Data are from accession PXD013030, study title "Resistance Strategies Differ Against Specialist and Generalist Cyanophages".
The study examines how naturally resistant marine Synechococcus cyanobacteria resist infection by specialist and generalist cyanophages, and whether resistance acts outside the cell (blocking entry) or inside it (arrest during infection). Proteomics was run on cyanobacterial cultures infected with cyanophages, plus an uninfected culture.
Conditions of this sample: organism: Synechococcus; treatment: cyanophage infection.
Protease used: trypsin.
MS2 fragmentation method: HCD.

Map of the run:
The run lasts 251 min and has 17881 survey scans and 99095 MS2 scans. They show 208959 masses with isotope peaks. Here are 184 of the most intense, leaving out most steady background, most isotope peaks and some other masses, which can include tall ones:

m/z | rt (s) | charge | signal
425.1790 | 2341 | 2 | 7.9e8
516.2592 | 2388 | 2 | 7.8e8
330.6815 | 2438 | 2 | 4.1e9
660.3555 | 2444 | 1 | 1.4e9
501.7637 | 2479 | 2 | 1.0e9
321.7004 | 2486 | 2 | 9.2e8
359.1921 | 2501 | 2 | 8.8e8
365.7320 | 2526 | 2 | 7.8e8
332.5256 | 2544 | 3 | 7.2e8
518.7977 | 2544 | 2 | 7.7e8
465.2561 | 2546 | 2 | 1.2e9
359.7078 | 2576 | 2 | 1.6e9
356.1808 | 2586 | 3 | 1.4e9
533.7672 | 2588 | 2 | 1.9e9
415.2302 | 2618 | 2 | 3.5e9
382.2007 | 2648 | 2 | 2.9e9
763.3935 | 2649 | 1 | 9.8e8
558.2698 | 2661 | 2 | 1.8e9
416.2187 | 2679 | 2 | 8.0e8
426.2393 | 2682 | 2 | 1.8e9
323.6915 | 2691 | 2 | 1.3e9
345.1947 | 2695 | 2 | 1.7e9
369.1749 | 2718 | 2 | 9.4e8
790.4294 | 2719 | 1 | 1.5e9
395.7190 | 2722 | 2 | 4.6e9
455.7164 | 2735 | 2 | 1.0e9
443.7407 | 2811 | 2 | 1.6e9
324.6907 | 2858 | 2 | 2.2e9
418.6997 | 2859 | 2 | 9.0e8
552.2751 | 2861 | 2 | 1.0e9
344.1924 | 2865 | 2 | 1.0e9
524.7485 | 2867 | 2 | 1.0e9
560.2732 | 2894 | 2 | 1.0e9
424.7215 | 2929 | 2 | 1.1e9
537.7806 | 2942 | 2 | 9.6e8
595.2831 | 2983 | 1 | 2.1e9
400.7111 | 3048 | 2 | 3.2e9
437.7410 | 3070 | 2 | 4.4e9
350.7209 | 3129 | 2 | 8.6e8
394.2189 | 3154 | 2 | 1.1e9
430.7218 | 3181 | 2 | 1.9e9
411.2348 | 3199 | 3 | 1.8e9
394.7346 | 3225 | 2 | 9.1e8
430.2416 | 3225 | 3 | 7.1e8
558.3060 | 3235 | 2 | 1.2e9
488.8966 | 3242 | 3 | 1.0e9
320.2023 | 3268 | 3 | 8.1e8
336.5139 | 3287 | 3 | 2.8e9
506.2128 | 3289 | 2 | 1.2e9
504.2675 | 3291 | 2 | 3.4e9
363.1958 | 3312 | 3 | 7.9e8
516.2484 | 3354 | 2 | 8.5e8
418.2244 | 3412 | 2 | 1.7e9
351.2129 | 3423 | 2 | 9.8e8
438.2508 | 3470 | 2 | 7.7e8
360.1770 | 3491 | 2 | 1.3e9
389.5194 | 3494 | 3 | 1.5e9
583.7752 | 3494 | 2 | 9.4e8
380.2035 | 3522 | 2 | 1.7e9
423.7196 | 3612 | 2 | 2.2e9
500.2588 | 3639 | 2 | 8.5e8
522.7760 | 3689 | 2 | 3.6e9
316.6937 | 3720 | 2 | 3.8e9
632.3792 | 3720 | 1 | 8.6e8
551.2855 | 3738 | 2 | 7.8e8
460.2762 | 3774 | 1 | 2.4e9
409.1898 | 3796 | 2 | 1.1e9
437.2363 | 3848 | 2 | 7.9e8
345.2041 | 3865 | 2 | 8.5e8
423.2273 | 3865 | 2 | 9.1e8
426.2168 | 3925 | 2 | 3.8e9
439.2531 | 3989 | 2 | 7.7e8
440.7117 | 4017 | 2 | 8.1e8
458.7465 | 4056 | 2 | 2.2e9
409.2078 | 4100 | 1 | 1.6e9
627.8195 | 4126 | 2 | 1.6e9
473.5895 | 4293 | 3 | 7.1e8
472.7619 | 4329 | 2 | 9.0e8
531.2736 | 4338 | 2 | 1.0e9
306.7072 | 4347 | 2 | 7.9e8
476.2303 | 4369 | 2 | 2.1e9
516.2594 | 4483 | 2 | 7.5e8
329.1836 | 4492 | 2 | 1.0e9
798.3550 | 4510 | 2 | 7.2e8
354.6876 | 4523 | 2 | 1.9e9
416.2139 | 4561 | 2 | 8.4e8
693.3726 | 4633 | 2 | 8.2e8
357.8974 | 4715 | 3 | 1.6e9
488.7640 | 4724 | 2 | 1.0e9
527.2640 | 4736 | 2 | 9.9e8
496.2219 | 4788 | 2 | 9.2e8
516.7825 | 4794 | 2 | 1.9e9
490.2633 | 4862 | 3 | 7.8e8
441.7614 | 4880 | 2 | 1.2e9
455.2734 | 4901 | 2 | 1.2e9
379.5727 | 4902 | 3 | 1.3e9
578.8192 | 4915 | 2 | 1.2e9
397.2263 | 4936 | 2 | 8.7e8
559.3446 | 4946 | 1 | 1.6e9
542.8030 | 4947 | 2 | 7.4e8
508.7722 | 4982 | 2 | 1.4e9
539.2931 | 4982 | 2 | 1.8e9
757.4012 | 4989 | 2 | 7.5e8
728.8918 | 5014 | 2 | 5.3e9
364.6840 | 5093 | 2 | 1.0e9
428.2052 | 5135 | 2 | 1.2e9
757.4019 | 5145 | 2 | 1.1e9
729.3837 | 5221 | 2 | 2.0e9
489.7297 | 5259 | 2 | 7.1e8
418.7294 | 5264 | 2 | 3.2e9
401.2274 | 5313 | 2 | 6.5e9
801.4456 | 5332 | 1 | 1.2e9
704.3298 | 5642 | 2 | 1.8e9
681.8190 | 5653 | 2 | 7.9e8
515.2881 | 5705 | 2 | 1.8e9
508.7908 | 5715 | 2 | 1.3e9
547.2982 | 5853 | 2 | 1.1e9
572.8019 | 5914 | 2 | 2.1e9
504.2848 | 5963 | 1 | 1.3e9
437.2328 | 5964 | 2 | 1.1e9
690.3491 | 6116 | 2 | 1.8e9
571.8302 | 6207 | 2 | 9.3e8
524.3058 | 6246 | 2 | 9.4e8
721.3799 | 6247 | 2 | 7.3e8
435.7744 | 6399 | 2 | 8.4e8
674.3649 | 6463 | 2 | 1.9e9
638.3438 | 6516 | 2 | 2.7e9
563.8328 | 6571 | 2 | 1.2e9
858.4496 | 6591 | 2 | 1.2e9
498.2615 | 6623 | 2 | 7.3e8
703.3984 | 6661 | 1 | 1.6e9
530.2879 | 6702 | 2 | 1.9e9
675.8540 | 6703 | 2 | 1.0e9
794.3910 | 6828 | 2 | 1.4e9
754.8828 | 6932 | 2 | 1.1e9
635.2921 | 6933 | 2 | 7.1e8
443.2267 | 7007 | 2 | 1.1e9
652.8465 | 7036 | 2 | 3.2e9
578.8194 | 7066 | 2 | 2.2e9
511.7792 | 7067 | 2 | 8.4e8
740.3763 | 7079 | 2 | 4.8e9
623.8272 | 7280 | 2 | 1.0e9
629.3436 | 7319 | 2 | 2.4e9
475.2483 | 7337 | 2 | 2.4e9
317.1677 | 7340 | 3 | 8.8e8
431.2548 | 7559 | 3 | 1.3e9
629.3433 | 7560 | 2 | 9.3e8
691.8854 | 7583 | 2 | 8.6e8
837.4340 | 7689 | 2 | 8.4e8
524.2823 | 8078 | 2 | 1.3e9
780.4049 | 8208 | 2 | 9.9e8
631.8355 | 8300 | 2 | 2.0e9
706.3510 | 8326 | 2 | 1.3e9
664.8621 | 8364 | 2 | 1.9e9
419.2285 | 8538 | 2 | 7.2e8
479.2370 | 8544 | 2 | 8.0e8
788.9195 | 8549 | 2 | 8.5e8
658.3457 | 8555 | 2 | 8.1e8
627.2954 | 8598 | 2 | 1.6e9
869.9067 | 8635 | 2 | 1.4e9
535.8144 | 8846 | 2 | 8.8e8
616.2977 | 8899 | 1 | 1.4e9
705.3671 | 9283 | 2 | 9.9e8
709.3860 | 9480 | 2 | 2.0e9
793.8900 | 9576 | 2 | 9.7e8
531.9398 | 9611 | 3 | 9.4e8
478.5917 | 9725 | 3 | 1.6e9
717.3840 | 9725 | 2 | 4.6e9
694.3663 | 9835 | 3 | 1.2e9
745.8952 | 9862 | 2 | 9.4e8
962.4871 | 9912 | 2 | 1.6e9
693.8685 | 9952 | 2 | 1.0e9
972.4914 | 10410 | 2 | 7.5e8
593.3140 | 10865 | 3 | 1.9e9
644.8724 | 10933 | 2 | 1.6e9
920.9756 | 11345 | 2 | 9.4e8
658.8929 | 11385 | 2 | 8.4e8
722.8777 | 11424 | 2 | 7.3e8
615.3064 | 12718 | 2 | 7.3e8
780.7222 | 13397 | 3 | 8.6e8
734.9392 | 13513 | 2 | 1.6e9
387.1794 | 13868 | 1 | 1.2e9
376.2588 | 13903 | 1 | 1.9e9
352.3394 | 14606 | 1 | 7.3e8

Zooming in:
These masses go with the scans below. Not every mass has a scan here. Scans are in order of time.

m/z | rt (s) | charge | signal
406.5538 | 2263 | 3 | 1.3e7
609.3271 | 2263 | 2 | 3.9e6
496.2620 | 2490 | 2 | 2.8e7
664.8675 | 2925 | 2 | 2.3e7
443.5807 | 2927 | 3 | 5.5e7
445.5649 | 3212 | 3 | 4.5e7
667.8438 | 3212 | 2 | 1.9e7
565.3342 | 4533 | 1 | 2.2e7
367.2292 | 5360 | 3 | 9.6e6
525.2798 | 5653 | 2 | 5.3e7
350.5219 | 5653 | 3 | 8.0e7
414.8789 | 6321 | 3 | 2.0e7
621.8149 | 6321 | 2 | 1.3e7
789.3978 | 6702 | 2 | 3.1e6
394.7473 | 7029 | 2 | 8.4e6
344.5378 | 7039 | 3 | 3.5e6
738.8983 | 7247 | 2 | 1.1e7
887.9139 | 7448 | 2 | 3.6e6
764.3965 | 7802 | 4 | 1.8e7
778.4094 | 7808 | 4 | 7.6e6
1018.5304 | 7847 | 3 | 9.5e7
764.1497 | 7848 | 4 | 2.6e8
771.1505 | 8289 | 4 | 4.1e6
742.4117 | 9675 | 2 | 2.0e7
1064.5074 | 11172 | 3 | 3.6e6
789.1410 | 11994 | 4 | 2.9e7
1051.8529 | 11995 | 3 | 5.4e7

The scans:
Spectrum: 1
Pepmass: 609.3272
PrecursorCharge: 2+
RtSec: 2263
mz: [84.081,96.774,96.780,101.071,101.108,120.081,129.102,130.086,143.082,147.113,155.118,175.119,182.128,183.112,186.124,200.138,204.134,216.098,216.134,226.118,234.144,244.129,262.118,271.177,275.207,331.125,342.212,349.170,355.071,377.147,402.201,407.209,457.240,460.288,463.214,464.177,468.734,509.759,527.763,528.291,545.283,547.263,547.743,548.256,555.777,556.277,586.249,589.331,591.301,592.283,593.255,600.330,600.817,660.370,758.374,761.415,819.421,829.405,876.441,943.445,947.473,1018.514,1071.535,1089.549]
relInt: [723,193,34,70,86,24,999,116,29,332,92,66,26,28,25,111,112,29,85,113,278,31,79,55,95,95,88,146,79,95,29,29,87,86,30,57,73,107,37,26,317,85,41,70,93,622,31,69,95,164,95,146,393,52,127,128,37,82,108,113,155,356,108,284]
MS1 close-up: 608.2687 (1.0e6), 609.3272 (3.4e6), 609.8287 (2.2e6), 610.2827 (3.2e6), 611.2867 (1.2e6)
Annotated peaks:
129.10,y1-H2O
84.08,immonium K-NH3
600.82,parent-NH3++
1018.51,y10
147.11,y1
545.28,y11++
1089.55,y11
947.47,y9
600.33,parent-H2O++
761.42,y7
758.37,b8
130.09,y1-NH3
943.45,b10
200.14,b2
1071.54,b11
876.44,y8
509.76,y10++
275.21,y2
342.21,b4
457.24,b5
460.29,y4
101.11,a1
829.41,b9
589.33,y5
271.18,b3
660.37,y6
527.76,b11-NH3++
463.21,b10-H2O++
143.08,internal-AA
183.11,b2-NH3
182.13,b2-H2O
Interpretation: KAAADTAEANKK, probability 99%

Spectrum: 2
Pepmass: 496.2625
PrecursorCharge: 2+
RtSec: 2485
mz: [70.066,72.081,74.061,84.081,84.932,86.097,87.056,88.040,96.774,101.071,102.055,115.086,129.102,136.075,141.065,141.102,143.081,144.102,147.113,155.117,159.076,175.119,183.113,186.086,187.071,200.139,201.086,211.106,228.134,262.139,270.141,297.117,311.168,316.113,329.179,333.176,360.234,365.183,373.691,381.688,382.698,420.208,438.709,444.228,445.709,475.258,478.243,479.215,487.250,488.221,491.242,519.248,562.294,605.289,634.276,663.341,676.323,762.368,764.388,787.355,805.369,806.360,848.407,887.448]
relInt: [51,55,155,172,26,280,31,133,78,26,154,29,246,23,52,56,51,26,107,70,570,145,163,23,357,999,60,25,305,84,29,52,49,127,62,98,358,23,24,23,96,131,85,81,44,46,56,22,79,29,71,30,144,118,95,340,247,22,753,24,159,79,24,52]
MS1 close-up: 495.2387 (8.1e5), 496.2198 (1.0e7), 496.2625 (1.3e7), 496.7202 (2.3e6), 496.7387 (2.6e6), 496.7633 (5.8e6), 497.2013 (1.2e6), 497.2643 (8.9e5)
Annotated peaks:
200.14,a2
764.39,y6
360.23,y2
663.34,y5
228.13,b2
86.10,immonium L/I
74.06,immonium T
175.12,y1
562.29,y4
88.04,immonium D
382.70,y6++
487.25,parent-H2O++
329.18,b3
311.17,b3-H2O
475.26,y3
87.06,a1
211.11,b2-NH3
373.69,y6-H2O++
Interpretation: NLTTSDK(cam)R, probability 75%

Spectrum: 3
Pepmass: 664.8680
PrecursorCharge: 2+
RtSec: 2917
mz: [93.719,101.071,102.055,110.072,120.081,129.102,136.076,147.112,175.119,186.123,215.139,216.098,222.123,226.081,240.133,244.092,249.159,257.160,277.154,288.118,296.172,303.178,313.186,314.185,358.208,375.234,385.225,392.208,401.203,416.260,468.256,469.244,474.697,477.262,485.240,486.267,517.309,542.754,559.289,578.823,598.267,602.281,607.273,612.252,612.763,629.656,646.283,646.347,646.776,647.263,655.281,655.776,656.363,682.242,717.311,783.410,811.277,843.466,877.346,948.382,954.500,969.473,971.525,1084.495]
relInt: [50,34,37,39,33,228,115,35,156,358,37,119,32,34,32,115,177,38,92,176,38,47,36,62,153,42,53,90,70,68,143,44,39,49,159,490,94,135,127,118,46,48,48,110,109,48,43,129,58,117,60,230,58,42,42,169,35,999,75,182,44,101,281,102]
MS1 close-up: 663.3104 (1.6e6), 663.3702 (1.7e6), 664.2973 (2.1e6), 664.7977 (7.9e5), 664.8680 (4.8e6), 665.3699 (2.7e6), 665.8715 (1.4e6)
Annotated peaks:
843.47,y9
486.27,b5
971.53,y10
175.12,y1
358.21,b4
468.26,b5-H2O
578.82,y12++
416.26,y4
314.19,y7-H2O++
477.26,y10-H2O++
469.24,b5-NH3
954.50,y10-NH3
257.16,internal-AGK
313.19,internal-AAAV
101.07,immonium Q
Interpretation: TAGKQPTSAAAVAR, probability 90%

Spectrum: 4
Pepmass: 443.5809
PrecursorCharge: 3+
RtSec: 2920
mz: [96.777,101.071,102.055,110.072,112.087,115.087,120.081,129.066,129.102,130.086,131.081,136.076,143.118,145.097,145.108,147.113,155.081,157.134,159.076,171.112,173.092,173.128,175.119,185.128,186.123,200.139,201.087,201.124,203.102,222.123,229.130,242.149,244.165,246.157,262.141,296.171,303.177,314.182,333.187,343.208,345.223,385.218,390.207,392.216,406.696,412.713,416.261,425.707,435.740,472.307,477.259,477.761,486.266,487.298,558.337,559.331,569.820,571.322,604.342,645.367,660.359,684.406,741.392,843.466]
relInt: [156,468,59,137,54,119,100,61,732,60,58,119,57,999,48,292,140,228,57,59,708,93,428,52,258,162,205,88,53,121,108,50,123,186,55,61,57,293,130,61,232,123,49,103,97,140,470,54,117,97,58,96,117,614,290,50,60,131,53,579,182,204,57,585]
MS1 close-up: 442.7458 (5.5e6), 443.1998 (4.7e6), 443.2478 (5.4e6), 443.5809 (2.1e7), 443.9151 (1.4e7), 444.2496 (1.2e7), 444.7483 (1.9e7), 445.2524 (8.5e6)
The same neutral mass as scan 3, at another charge and at about the same time. Shared peaks include scan 3's b5, y1, y4 and y9.
Annotated peaks:
145.10,a2
173.09,b2
487.30,y5
843.47,y9
645.37,y7
416.26,y4
101.07,immonium Q
175.12,y1
314.18,y7-H2O++
558.34,y6
186.12,internal-GK
345.22,y3
246.16,y2
155.08,b2-H2O
412.71,b9-H2O++
385.22,internal-AGKQ
486.27,b5
229.13,y2-NH3
129.07,internal-AG
569.82,y12-H2O++
171.11,internal-AV
131.08,internal-SA-CO
477.26,y10-H2O++
159.08,internal-SA
143.12,internal-AV-CO
112.09,immonium R-NH3
242.15,internal-AAV
Interpretation: TAGKQPTSAAAVAR, probability 99%

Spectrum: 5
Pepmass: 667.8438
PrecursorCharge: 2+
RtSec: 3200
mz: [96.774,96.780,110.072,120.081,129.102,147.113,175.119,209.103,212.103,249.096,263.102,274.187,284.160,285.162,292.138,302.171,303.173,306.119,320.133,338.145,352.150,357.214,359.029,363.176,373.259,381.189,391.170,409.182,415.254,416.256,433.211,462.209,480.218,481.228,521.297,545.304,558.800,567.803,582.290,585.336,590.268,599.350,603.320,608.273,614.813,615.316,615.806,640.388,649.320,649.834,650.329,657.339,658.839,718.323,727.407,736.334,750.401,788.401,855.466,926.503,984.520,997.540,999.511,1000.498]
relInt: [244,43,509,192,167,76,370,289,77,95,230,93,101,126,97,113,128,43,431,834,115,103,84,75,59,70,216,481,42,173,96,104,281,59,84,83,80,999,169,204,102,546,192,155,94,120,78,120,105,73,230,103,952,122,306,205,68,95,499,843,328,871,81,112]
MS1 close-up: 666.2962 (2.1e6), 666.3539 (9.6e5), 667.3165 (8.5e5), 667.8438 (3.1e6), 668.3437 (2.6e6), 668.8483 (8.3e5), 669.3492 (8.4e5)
Annotated peaks:
567.80,y10++
658.84,parent-H2O++
997.54,y9
926.50,y8
338.15,b3
599.35,y5
110.07,immonium H
855.47,y7
409.18,b4
320.13,b3-H2O
175.12,y1
727.41,y6
209.10,internal-AH
480.22,b5
391.17,b4-H2O
736.33,b7
603.32,y11++
608.27,b6
718.32,b7-H2O
462.21,b5-H2O
590.27,b6-H2O
274.19,y2
558.80,y10-H2O++
381.19,a4
Interpretation: EAHAAQQPEVVR, probability 99%

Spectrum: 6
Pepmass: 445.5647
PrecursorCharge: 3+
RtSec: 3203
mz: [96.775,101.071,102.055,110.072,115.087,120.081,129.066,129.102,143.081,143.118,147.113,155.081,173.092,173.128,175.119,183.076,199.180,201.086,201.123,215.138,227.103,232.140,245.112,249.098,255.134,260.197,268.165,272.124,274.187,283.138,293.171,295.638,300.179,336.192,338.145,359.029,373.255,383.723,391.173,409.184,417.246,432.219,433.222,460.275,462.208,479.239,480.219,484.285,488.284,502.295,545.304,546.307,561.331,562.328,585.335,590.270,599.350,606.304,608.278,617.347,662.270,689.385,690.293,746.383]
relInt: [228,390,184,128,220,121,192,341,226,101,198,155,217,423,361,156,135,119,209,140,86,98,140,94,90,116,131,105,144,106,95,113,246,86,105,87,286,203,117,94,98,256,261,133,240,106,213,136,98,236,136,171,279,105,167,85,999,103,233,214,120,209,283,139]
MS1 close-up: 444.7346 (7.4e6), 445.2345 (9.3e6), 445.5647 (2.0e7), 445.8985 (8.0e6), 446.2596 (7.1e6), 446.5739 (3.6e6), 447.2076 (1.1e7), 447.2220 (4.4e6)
The same neutral mass as scan 5, at another charge and at about the same time. Shared peaks include scan 5's b3, b4, b5, b6, y1, y2 and y5.
Annotated peaks:
599.35,y5
101.07,immonium Q
175.12,y1
373.26,y3
300.18,y5++
462.21,b5-H2O
502.30,y4
608.28,b6
173.09,a2
480.22,b5
102.06,a1
183.08,b2-H2O
274.19,y2
484.29,y4-H2O
110.07,immonium H
201.09,b2
391.17,b4-H2O
295.64,b6-H2O++
338.15,b3
409.18,b4
590.27,b6-H2O
Interpretation: EAHAAQQPEVVR, probability 99%

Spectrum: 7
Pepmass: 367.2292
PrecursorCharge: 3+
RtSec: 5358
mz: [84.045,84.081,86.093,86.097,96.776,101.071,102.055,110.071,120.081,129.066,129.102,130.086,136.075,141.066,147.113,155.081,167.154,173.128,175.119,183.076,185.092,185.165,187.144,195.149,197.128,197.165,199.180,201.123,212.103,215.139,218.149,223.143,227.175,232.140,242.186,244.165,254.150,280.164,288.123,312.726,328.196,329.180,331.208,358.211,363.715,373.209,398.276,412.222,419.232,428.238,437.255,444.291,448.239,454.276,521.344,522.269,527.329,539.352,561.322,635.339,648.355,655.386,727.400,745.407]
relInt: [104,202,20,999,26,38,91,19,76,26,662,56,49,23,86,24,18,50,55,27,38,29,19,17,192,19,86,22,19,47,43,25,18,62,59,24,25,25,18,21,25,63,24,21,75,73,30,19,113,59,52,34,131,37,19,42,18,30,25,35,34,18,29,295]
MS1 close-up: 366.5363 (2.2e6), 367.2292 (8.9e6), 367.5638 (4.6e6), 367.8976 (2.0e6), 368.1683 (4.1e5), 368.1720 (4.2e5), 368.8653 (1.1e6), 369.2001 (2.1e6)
Annotated peaks:
86.10,immonium L/I
129.10,y1-H2O
745.41,y7
84.08,immonium K-NH3
197.13,internal-IT-H2O
448.24,y4
147.11,y1
199.18,a2
373.21,y7++
329.18,y3-H2O
242.19,internal-LK
130.09,y1-NH3
437.26,y8++
215.14,internal-IT
218.15,y2
185.09,internal-PS
648.36,y6
539.35,b5
727.40,y7-H2O
561.32,y5
201.12,y2-NH3
187.14,internal-IT-CO
521.34,b5-H2O
227.18,b2
Interpretation: LLKPSITT(fo)AK, probability 65%; or LLKPSIT(fo)TAK, probability 20%
The site of the modification is ambiguous.

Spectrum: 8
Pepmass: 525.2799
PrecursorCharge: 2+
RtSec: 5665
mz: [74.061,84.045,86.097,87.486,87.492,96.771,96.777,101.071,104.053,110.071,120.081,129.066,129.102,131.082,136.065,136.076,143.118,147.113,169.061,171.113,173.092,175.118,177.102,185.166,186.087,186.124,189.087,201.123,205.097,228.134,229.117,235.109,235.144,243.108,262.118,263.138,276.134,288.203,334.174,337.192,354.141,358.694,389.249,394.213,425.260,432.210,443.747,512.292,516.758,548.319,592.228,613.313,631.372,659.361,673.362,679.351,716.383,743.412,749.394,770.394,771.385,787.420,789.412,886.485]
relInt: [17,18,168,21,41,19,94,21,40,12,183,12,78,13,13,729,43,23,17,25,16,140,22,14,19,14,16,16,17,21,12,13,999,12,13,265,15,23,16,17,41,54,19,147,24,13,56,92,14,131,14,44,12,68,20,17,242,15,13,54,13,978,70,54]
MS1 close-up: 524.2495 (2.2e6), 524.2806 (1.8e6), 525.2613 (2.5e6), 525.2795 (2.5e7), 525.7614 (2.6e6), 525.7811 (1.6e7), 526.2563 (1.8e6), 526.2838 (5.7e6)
Annotated peaks:
235.14,a2
787.42,y7
136.08,immonium Y
263.14,b2
716.38,y6
120.08,immonium F
86.10,immonium L/I
394.21,y7++
175.12,y1
512.29,y4
659.36,y5
443.75,y8++
358.69,y6++
770.39,y7-NH3
886.49,y8
143.12,internal-VA-CO
171.11,internal-VA
425.26,y3
288.20,y2
177.10,internal-GF-CO
228.13,internal-VAG
101.07,internal-AG-CO
205.10,internal-GF
334.17,b3
276.13,internal-AGF
235.11,internal-FS
110.07,immonium H
129.07,internal-AG
Interpretation: YVAGFSHLR, probability 99%

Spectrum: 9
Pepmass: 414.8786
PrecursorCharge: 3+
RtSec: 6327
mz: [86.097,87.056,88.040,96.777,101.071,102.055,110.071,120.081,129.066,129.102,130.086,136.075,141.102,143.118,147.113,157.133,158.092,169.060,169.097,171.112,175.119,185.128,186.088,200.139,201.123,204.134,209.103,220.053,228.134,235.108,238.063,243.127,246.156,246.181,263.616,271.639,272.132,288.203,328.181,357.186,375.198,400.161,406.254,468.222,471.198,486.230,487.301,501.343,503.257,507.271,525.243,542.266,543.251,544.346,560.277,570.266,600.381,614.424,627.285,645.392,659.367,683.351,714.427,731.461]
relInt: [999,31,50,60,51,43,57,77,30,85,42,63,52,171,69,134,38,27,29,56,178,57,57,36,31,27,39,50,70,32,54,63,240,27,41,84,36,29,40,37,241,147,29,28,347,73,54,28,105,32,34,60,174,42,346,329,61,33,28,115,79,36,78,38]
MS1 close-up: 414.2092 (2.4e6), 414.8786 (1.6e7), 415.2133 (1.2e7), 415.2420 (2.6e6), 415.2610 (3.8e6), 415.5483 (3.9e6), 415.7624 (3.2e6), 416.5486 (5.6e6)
Annotated peaks:
86.10,immonium L/I
471.20,b4
560.28,y5
570.27,b5
375.20,y3
246.16,y2
175.12,y1
543.25,y5-NH3
143.12,internal-AV-CO
400.16,b3
503.26,y4
271.64,y5-H2O++
120.08,immonium F
486.23,y4-NH3
243.13,y4-H2O++
542.27,y5-H2O
186.09,internal-GQ
110.07,immonium H
171.11,internal-AV
101.07,immonium Q
88.04,a1
102.06,immonium E
328.18,y6-H2O++
209.10,internal-HA
158.09,y1-NH3
357.19,y3-H2O
683.35,b6
272.13,y5-NH3++
235.11,a2
Interpretation: DFHAVIGQEAR, probability 99%

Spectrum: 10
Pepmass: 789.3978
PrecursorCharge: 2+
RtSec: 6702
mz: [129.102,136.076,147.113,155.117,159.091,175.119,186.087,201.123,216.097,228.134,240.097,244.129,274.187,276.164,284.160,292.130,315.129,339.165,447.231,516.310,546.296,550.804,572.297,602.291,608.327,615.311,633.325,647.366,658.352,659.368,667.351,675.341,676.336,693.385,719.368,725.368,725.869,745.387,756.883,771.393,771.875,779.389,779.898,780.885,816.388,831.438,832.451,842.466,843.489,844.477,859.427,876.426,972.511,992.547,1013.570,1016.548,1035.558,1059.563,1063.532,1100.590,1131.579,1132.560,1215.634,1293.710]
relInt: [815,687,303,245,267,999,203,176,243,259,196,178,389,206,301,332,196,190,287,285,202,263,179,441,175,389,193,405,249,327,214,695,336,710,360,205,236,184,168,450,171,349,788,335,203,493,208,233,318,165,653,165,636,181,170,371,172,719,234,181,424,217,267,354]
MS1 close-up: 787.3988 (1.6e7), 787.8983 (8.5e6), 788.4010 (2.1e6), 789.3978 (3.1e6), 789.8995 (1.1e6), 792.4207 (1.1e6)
Annotated peaks:
175.12,y1
136.08,immonium Y
859.43,y7
972.51,y8
274.19,y2
719.37,b7
780.89,parent-NH3++
292.13,b3
516.31,y4
1215.63,y10
550.80,y9++
725.87,y12++ isotope
725.37,y12++
816.39,b8-NH3
745.39,y6
1100.59,y9
608.33,y10++
Interpretation: GAYADKLNNDLEVR, probability 99%

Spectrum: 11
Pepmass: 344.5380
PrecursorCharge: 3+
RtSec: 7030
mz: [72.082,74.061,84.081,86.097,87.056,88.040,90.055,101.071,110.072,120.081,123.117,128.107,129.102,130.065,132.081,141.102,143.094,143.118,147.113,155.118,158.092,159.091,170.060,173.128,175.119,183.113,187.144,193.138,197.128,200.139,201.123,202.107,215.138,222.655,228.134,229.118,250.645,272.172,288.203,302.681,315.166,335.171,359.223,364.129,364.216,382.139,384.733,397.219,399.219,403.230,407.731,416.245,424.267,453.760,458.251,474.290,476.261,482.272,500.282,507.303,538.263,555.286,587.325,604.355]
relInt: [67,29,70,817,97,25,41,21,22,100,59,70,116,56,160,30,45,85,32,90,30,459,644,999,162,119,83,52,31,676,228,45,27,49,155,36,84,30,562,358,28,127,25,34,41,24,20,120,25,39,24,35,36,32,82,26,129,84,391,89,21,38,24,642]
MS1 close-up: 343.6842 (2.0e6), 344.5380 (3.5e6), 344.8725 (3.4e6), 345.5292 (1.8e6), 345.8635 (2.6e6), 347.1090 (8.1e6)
Annotated peaks:
173.13,a2
86.10,immonium L/I
604.36,y5
302.68,y5++
201.12,b2
183.11,b2-H2O
129.10,y1-H2O
120.08,immonium F
87.06,immonium N
507.30,y4
458.25,internal-PGFR
84.08,immonium K-NH3
416.25,y7++
147.11,y1
74.06,y1++
315.17,b3
359.22,y6++
587.33,y5-NH3
407.73,y7-NH3++
Interpretation: SINLPGFRK, probability 99%

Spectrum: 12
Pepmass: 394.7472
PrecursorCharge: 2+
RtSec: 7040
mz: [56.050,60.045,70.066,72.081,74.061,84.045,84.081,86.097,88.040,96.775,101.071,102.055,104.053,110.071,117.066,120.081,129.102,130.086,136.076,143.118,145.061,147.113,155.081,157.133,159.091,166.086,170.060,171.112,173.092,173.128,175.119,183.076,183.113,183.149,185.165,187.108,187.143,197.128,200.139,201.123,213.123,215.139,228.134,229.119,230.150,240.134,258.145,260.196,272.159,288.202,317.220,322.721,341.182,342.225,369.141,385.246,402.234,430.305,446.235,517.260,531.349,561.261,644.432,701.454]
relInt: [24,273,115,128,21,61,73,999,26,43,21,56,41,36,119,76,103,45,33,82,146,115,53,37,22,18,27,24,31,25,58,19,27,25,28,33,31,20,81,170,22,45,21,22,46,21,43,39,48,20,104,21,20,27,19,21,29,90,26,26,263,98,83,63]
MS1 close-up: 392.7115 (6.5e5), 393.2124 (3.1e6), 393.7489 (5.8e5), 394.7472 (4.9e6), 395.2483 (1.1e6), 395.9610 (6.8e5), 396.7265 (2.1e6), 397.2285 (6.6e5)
Annotated peaks:
86.10,immonium L/I
60.05,a1
201.12,b2
147.11,y1
317.22,y3
129.10,y1-H2O
430.31,y4
143.12,internal-GL-CO
84.08,immonium K-NH3
701.45,y7
272.16,internal-LTG
215.14,internal-LT
130.09,y1-NH3
260.20,y2
187.14,internal-LT-CO
342.23,y7-H2O++
183.11,b2-H2O
173.13,a2
171.11,internal-GL
385.25,internal-LTGL
228.13,internal-GLG
74.06,immonium T
341.18,b4-H2O
197.13,internal-LT-H2O
Interpretation: SLTGLGLK, probability 75%; or SLGTLGLK, probability 25%
Two adjacent residues could be the other way round.

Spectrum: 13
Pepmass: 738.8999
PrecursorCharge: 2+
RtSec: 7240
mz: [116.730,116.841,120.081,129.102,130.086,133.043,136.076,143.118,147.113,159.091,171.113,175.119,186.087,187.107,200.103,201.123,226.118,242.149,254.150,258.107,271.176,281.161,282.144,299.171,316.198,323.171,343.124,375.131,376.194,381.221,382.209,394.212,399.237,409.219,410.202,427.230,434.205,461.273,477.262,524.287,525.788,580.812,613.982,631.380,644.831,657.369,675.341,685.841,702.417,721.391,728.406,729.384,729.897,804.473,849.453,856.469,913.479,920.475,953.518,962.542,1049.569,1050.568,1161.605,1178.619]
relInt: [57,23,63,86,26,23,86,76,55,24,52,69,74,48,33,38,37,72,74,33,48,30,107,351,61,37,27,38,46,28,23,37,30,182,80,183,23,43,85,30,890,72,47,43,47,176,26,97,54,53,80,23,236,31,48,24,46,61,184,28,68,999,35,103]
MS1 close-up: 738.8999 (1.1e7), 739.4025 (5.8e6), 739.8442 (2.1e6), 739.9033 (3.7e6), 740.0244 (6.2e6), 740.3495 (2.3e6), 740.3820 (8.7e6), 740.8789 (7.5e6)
Annotated peaks:
1050.57,y11
525.79,y11++
299.17,b3
729.90,parent-H2O++
953.52,y10
427.23,b4
409.22,b4-H2O
657.37,y7
282.14,b3-NH3
1178.62,y12
477.26,y10++
410.20,b4-NH3
728.41,y8
143.12,internal-GL-CO
186.09,b2
242.15,internal-LQ
580.81,y12-H2O++
175.12,y1
171.11,internal-GL
271.18,a3
376.19,y4
226.12,internal-QP
323.17,internal-QPP
1161.61,y12-NH3
200.10,internal-QA
281.16,b3-H2O
399.24,a4
524.29,b5
856.47,y9
Interpretation: QGLQPPQAPALGSGR, probability 99%

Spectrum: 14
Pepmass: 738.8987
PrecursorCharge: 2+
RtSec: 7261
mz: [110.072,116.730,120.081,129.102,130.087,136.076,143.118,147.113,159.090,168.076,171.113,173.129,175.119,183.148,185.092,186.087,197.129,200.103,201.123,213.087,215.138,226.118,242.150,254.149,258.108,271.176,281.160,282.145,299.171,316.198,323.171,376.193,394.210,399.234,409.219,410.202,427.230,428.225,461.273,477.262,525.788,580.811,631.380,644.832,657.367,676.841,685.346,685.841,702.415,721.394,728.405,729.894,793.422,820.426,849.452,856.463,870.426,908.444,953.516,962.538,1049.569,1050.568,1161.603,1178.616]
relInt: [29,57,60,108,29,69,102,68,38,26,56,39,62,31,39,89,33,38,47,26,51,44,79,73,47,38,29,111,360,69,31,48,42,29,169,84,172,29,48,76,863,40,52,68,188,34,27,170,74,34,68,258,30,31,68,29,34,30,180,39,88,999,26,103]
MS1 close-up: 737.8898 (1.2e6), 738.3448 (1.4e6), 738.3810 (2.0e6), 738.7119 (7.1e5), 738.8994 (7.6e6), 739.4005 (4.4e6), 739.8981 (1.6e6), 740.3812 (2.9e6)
The same precursor as scan 13 and at about the same time. Shared peaks include that scan's y7, y8, y9, y10, y10++, y11, y11++ and y12.
Annotated peaks:
1050.57,y11
525.79,y11++
299.17,b3
729.89,parent-H2O++
657.37,y7
953.52,y10
427.23,b4
409.22,b4-H2O
282.15,b3-NH3
1178.62,y12
143.12,internal-GL-CO
186.09,b2
410.20,b4-NH3
242.15,internal-LQ
477.26,y10++
728.41,y8
175.12,y1
171.11,internal-GL
376.19,y4
226.12,internal-QP
394.21,internal-PPQA
580.81,y12-H2O++
271.18,a3
200.10,internal-QA
323.17,internal-QPP
820.43,b8
856.46,y9
399.23,a4
281.16,b3-H2O
1161.60,y12-NH3
168.08,b2-H2O
Interpretation: QGLQPPQAPALGSGR, probability 99%

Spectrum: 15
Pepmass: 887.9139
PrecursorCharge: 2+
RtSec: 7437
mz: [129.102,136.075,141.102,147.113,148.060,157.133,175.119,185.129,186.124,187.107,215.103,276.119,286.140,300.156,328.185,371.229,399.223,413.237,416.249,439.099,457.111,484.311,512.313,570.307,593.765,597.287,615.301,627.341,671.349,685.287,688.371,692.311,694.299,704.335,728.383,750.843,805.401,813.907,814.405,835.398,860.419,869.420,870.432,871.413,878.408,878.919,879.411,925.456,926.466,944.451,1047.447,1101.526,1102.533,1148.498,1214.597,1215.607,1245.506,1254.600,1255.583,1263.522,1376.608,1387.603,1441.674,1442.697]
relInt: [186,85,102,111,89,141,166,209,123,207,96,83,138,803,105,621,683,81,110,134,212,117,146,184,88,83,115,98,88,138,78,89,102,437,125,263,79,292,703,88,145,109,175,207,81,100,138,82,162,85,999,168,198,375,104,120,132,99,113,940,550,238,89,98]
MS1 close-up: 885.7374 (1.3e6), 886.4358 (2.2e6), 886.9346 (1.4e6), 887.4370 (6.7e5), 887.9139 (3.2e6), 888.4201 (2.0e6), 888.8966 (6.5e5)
Annotated peaks:
1047.45,y9
1263.52,y11
300.16,b3
399.22,b4
371.23,a4
1376.61,y12
1148.50,y10
185.13,b2
187.11,internal-DV-CO
129.10,y1-H2O
512.31,b5
157.13,a2
286.14,internal-ADV
879.41,parent-NH3++
1245.51,y11-H2O
728.38,b7
484.31,a5
147.11,y1
328.19,internal-DVI
878.92,parent-H2O++
627.34,b6
215.10,internal-DV
692.31,y6
Interpretation: LADVIDTPEESDEVDK, probability 99%

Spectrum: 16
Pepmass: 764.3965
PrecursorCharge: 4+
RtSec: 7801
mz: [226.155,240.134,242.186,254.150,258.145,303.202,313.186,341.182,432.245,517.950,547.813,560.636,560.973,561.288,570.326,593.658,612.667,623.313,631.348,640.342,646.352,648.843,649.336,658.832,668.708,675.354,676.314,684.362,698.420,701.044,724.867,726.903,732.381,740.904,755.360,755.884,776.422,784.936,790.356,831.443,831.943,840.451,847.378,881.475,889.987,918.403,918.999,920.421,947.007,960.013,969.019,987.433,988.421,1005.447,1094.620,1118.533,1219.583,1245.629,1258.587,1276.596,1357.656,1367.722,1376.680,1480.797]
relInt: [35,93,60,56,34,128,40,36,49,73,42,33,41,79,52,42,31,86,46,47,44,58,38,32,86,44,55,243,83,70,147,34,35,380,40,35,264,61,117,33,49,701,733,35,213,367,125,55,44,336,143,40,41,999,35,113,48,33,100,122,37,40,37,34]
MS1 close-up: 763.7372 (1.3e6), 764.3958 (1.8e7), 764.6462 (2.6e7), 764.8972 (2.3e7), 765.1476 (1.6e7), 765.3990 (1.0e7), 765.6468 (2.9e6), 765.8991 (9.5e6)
Annotated peaks:
1005.45,y10
847.38,y8
840.45,b16++
740.90,b14++
960.01,b19-H2O++
776.42,b15++
684.36,b13++
889.99,b17++
969.02,b19++
303.20,y3
1276.60,y13
790.36,y7
1118.53,y11
1258.59,y13-H2O
240.13,internal-KE-H2O
698.42,b6
561.29,y5
517.95,b15+++
242.19,b2
648.84,b12++
676.31,y6
570.33,b5
831.94,b16-NH3++
432.25,y4
1219.58,y12
675.35,b13-H2O++
646.35,b19+++
547.81,b10++
593.66,b17+++
560.97,b16+++ isotope
988.42,y10-NH3
1367.72,b13
313.19,internal-IAQ
987.43,y10-H2O
1357.66,y14-H2O
1376.68,b27++
1094.62,b10
881.48,b17-NH3++
226.16,internal-KP
258.15,internal-KE
1480.80,b14
831.44,b16-H2O++
560.64,b16+++
612.67,b18+++
Interpretation: IKEQAKPIADSN(deam)AIAQVGTISAGNDEEVGK, probability 95%

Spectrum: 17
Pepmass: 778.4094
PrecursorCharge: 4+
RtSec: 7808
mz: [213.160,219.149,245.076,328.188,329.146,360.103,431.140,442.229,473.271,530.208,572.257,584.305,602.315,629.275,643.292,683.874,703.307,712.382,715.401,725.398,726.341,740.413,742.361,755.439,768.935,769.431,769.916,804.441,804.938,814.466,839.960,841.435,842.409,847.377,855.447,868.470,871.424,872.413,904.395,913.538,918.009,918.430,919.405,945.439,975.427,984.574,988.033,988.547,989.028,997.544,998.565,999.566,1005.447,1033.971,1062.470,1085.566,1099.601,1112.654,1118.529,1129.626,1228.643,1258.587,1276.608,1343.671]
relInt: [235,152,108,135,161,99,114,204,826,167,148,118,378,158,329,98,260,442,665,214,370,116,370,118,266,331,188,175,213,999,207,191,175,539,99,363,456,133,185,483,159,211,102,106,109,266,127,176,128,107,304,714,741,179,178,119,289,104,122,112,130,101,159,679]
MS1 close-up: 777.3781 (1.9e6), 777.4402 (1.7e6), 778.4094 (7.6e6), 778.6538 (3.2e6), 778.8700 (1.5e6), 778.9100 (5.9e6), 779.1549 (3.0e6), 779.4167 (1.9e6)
Annotated peaks:
1005.45,y10
847.38,y8
871.42,y18-NH3++
712.38,b13++
868.47,b16++
769.43,b14++ isotope
768.94,b14++
804.94,b15++ isotope
918.43,y9
804.44,b15++
329.15,internal-EQA
918.01,b17++
1276.61,y13
988.03,b19-H2O++
1118.53,y11
755.44,b6
1258.59,y13-H2O
Interpretation: IK(cam)EQAKPIADSNAIAQVGTISAGNDEEVGK, probability 15%; or IKEQAK(cam)PIADSNAIAQVGTISAGNDEEVGK, probability 15%; or IKE(cam)QAKPIADSNAIAQVGTISAGNDEEVGK, probability 5%
The site of the modification is ambiguous.

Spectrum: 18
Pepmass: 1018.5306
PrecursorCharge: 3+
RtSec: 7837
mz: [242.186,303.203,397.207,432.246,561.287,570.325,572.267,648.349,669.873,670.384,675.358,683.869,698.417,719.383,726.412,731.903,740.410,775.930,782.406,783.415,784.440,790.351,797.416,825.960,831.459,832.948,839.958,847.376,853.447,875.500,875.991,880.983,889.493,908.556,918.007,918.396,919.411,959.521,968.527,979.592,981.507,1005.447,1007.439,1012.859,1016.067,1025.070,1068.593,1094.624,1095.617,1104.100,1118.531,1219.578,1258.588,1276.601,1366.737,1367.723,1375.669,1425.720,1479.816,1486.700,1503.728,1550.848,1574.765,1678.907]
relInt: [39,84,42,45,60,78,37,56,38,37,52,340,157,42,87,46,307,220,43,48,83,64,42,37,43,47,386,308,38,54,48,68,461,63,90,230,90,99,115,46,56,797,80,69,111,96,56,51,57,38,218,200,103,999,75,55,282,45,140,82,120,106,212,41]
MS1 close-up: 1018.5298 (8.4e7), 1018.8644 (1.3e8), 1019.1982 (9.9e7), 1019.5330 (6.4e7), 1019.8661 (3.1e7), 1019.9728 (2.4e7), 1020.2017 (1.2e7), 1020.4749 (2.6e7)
Against scan 16, the neutral mass is about 0.99 Da lighter. The peaks in common include that scan's y4, y5, y7, y8, y10, y11, y12 and y13. Shifted by that mass, divided by the ion's charge: scan 16's b12++ to 648.35, b13 to 1366.74, b13++ to 683.87, b14 to 1479.82, b14++ to 740.41.
Annotated peaks:
1276.60,y13
1005.45,y10
889.49,b17++
839.96,b16++
683.87,b13++
847.38,y8
740.41,b14++
1375.67,y14
775.93,b15++
1118.53,y11
1574.77,y16
1219.58,y12
698.42,b6
1479.82,b14
1503.73,y15
968.53,b19++
1016.07,b20-H2O++
1550.85,b15
1258.59,y13-H2O
959.52,b19-H2O++
1025.07,b20++
918.01,b18++
303.20,y3
1486.70,y15-NH3
570.33,b5
1366.74,b13
1012.86,parent-NH3+++
880.98,b17-NH3++
790.35,y7
908.56,b8
561.29,y5
1068.59,b21++
648.35,b12++
675.36,b13-NH3++
1094.62,b10
731.90,b14-NH3++
979.59,b9
432.25,y4
1425.72,b28++
397.21,internal-PIAD
1678.91,b16
242.19,b2
1104.10,b22++
Interpretation: IKEQAKPIADSNAIAQVGTISAGNDEEVGK, probability 99%

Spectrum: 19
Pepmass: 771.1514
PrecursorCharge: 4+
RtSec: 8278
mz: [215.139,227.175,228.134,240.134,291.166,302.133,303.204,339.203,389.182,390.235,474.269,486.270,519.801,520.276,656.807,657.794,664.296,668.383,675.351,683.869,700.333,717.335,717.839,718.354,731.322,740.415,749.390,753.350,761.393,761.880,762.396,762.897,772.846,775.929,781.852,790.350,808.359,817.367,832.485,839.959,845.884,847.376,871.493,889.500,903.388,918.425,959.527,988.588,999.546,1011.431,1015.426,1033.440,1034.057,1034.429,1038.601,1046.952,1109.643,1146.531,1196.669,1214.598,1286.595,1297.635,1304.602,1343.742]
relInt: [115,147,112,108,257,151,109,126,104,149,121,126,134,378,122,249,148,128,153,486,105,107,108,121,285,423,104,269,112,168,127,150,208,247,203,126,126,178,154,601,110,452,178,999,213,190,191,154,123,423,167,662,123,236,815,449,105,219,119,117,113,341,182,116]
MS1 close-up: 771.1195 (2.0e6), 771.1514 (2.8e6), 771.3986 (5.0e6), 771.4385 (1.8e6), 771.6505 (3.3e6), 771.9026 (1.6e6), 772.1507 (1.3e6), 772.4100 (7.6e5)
Annotated peaks:
889.50,b17++
1033.44,y10
839.96,b16++
683.87,b13++
847.38,y8
740.42,b14++
775.93,b15++
1146.53,y11
959.53,b19-H2O++
918.43,y9
1304.60,y13
1015.43,y10-H2O
675.35,b13-NH3++
790.35,y7
1286.60,y13-H2O
303.20,y3
Interpretation: IKEQAKPIADSNAIAQVGTIS(fo)AGNDEEVGK, probability 40%

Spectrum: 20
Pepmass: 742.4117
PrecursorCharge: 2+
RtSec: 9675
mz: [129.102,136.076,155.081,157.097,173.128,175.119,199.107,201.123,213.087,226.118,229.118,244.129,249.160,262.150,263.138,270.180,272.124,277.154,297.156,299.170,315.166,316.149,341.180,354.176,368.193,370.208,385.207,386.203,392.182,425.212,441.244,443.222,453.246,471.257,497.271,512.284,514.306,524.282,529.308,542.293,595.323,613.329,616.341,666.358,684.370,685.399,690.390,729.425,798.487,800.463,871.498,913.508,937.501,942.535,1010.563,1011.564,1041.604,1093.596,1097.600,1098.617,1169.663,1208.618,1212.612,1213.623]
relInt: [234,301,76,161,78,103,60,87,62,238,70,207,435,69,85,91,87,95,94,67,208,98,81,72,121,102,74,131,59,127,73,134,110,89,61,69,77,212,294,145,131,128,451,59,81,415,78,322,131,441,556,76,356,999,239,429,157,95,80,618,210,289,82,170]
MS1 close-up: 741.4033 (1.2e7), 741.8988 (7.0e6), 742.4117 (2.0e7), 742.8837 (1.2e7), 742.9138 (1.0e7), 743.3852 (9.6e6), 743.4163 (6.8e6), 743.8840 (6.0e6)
Annotated peaks:
942.54,y10
1098.62,y12
871.50,y9
616.34,y6
800.46,y8
937.50,b12-H2O
729.43,y7
529.31,y5
226.12,b3-H2O
129.10,internal-GV-CO
524.28,b7-H2O
1169.66,y13
315.17,b4
244.13,b3
157.10,internal-GV
1041.60,y11
542.29,b7
443.22,b6
386.20,b5
595.32,b8-H2O
613.33,b8
425.21,b6-H2O
368.19,b5-H2O
175.12,y1
297.16,b4-H2O
201.12,internal-LS
684.37,b9
173.13,internal-LS-CO
155.08,b2-H2O
385.21,internal-SPLS
512.28,y5-NH3
299.17,internal-AAGV
666.36,b9-H2O
Interpretation: ATAAAGVAAALSPLSGR, probability 99%

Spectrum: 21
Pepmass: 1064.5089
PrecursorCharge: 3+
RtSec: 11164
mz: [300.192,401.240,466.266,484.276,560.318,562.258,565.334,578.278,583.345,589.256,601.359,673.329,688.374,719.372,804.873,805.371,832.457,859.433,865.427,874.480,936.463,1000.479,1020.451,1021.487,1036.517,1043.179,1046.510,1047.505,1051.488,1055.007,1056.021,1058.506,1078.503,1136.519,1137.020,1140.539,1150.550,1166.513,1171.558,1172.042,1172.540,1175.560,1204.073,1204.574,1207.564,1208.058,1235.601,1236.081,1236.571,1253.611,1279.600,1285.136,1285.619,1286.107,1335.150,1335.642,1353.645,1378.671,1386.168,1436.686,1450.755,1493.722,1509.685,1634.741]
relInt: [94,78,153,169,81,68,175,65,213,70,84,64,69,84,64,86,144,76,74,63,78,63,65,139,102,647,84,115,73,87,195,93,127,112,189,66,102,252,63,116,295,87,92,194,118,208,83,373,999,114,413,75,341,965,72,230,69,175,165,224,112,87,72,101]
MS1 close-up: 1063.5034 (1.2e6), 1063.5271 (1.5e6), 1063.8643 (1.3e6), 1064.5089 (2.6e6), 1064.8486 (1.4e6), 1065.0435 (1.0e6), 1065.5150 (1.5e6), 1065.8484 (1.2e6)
Annotated peaks:
1043.18,parent-CH4SO+++
1436.69,b29-NH3++
583.35,b6-H2O
484.28,b5-H2O
1021.49,b21++
1078.50,y20++
1150.55,y10
1036.52,b11
300.19,b3
1058.51,parent-H2O+++
719.37,b15++
601.36,b6
1046.51,y20-CH4SO++
560.32,y5
401.24,b4
688.37,y6
874.48,y8
Interpretation: SVITTVVGAADSASRFPSASDM(ox)ESVQGSIQR and a sodium ion in place of a proton (+21.982 Da), position not fixed by the fragments, probability 40%

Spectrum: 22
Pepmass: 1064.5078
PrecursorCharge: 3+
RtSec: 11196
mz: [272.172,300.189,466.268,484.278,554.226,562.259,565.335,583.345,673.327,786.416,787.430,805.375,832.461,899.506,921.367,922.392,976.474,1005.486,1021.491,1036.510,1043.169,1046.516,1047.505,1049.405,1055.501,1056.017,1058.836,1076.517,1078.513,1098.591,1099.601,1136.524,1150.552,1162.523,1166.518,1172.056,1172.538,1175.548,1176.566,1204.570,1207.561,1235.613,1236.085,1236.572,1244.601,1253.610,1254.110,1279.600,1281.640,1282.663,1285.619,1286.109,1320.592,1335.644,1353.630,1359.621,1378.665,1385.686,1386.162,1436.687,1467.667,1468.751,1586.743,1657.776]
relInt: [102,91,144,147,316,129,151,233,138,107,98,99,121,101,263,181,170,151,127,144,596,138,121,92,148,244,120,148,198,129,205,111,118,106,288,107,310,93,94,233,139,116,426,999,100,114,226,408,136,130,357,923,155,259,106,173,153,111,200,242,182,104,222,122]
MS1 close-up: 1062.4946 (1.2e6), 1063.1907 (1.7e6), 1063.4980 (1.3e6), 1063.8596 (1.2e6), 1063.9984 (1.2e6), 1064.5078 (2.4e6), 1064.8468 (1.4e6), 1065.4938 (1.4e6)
Annotated peaks:
1043.17,parent-CH4SO+++
1436.69,b29-NH3++
583.35,b6-H2O
1078.51,y20++
484.28,b5-H2O
1036.51,b11
1281.64,b14
1021.49,b21++
1058.84,parent-NH3+++
1150.55,y10
899.51,b10
787.43,y7
1176.57,b13-H2O
300.19,b3
Interpretation: SVITTVVGAADSASRFPSASDM(ox)ESVQGSIQR + a sodium ion in place of a proton (+21.982 Da) (site open), probability 30%

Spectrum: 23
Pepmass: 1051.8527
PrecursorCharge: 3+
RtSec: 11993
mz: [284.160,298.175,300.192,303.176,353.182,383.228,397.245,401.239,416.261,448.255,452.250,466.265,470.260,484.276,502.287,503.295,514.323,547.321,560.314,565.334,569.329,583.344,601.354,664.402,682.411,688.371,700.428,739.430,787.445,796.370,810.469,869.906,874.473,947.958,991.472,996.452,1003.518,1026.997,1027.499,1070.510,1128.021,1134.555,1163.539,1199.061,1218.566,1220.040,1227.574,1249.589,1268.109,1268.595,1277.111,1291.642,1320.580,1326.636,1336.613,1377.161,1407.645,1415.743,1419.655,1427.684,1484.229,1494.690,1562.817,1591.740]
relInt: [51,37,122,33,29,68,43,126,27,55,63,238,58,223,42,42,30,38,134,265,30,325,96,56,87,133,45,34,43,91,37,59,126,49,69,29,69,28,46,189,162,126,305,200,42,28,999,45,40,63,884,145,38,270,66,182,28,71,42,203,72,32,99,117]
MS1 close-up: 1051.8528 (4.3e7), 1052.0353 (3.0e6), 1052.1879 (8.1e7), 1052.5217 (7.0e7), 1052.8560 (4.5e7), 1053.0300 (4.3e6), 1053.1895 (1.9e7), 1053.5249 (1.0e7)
Annotated peaks:
1227.57,y24++
1277.11,y25++
583.34,b6-H2O
1163.54,y22++
1326.64,y26++
484.28,b5-H2O
1427.68,y28++
1199.06,y23++
1070.51,y20++
1377.16,y27++
1128.02,y21++
560.31,y5
688.37,y6
401.24,b4
1134.56,y10
874.47,y8
300.19,b3
1591.74,y15
1562.82,b16
601.35,b6
796.37,y15++
682.41,b7-H2O
1484.23,y29++
1415.74,b15
991.47,y18++
1003.52,y9
383.23,b4-H2O
1336.61,y12
1268.60,y25-NH3++
869.91,y16++
947.96,y17++
1027.50,y19++ isotope
1249.59,y11
700.43,b7
787.45,y7
503.30,y4
502.29,b5
1218.57,y24-H2O++
1268.11,y25-H2O++
810.47,b9-H2O
739.43,b8-H2O
303.18,y2
1494.69,y14
1407.65,y13
1027.00,y19++
416.26,y3
Interpretation: SVITTVVGAADSASRFPSASDMESVQGSIQR, probability 99%

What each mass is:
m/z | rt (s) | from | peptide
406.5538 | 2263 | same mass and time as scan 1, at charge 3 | KAAADTAEANKK
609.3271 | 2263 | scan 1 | KAAADTAEANKK
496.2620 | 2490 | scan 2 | NLTTSDK(cam)R (uncertain)
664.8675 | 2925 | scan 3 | TAGKQPTSAAAVAR
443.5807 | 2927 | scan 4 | TAGKQPTSAAAVAR
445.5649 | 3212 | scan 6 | EAHAAQQPEVVR
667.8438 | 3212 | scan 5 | EAHAAQQPEVVR
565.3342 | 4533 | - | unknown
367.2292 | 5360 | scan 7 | LLKPSITT(fo)AK (site uncertain)
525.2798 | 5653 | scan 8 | YVAGFSHLR
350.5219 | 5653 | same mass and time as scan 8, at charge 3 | YVAGFSHLR
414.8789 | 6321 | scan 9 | DFHAVIGQEAR
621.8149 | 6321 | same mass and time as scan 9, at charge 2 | DFHAVIGQEAR
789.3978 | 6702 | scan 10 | GAYADKLNNDLEVR
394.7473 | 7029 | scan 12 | SLTGLGLK (uncertain)
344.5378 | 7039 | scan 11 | SINLPGFRK
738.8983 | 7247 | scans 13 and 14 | QGLQPPQAPALGSGR
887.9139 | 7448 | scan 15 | LADVIDTPEESDEVDK
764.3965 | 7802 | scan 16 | IKEQAKPIADSN(deam)AIAQVGTISAGNDEEVGK
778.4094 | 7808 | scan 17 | IK(cam)EQAKPIADSNAIAQVGTISAGNDEEVGK (only a guess)
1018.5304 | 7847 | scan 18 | IKEQAKPIADSNAIAQVGTISAGNDEEVGK
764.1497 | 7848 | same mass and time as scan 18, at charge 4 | IKEQAKPIADSNAIAQVGTISAGNDEEVGK
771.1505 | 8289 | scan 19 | IKEQAKPIADSNAIAQVGTIS(fo)AGNDEEVGK (only a guess)
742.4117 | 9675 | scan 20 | ATAAAGVAAALSPLSGR
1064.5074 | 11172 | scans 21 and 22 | SVITTVVGAADSASRFPSASDM(ox)ESVQGSIQR plus a sodium ion in place of a proton (+21.982 Da), site not determined (only a guess)
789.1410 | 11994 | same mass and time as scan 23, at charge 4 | SVITTVVGAADSASRFPSASDMESVQGSIQR
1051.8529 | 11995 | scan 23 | SVITTVVGAADSASRFPSASDMESVQGSIQR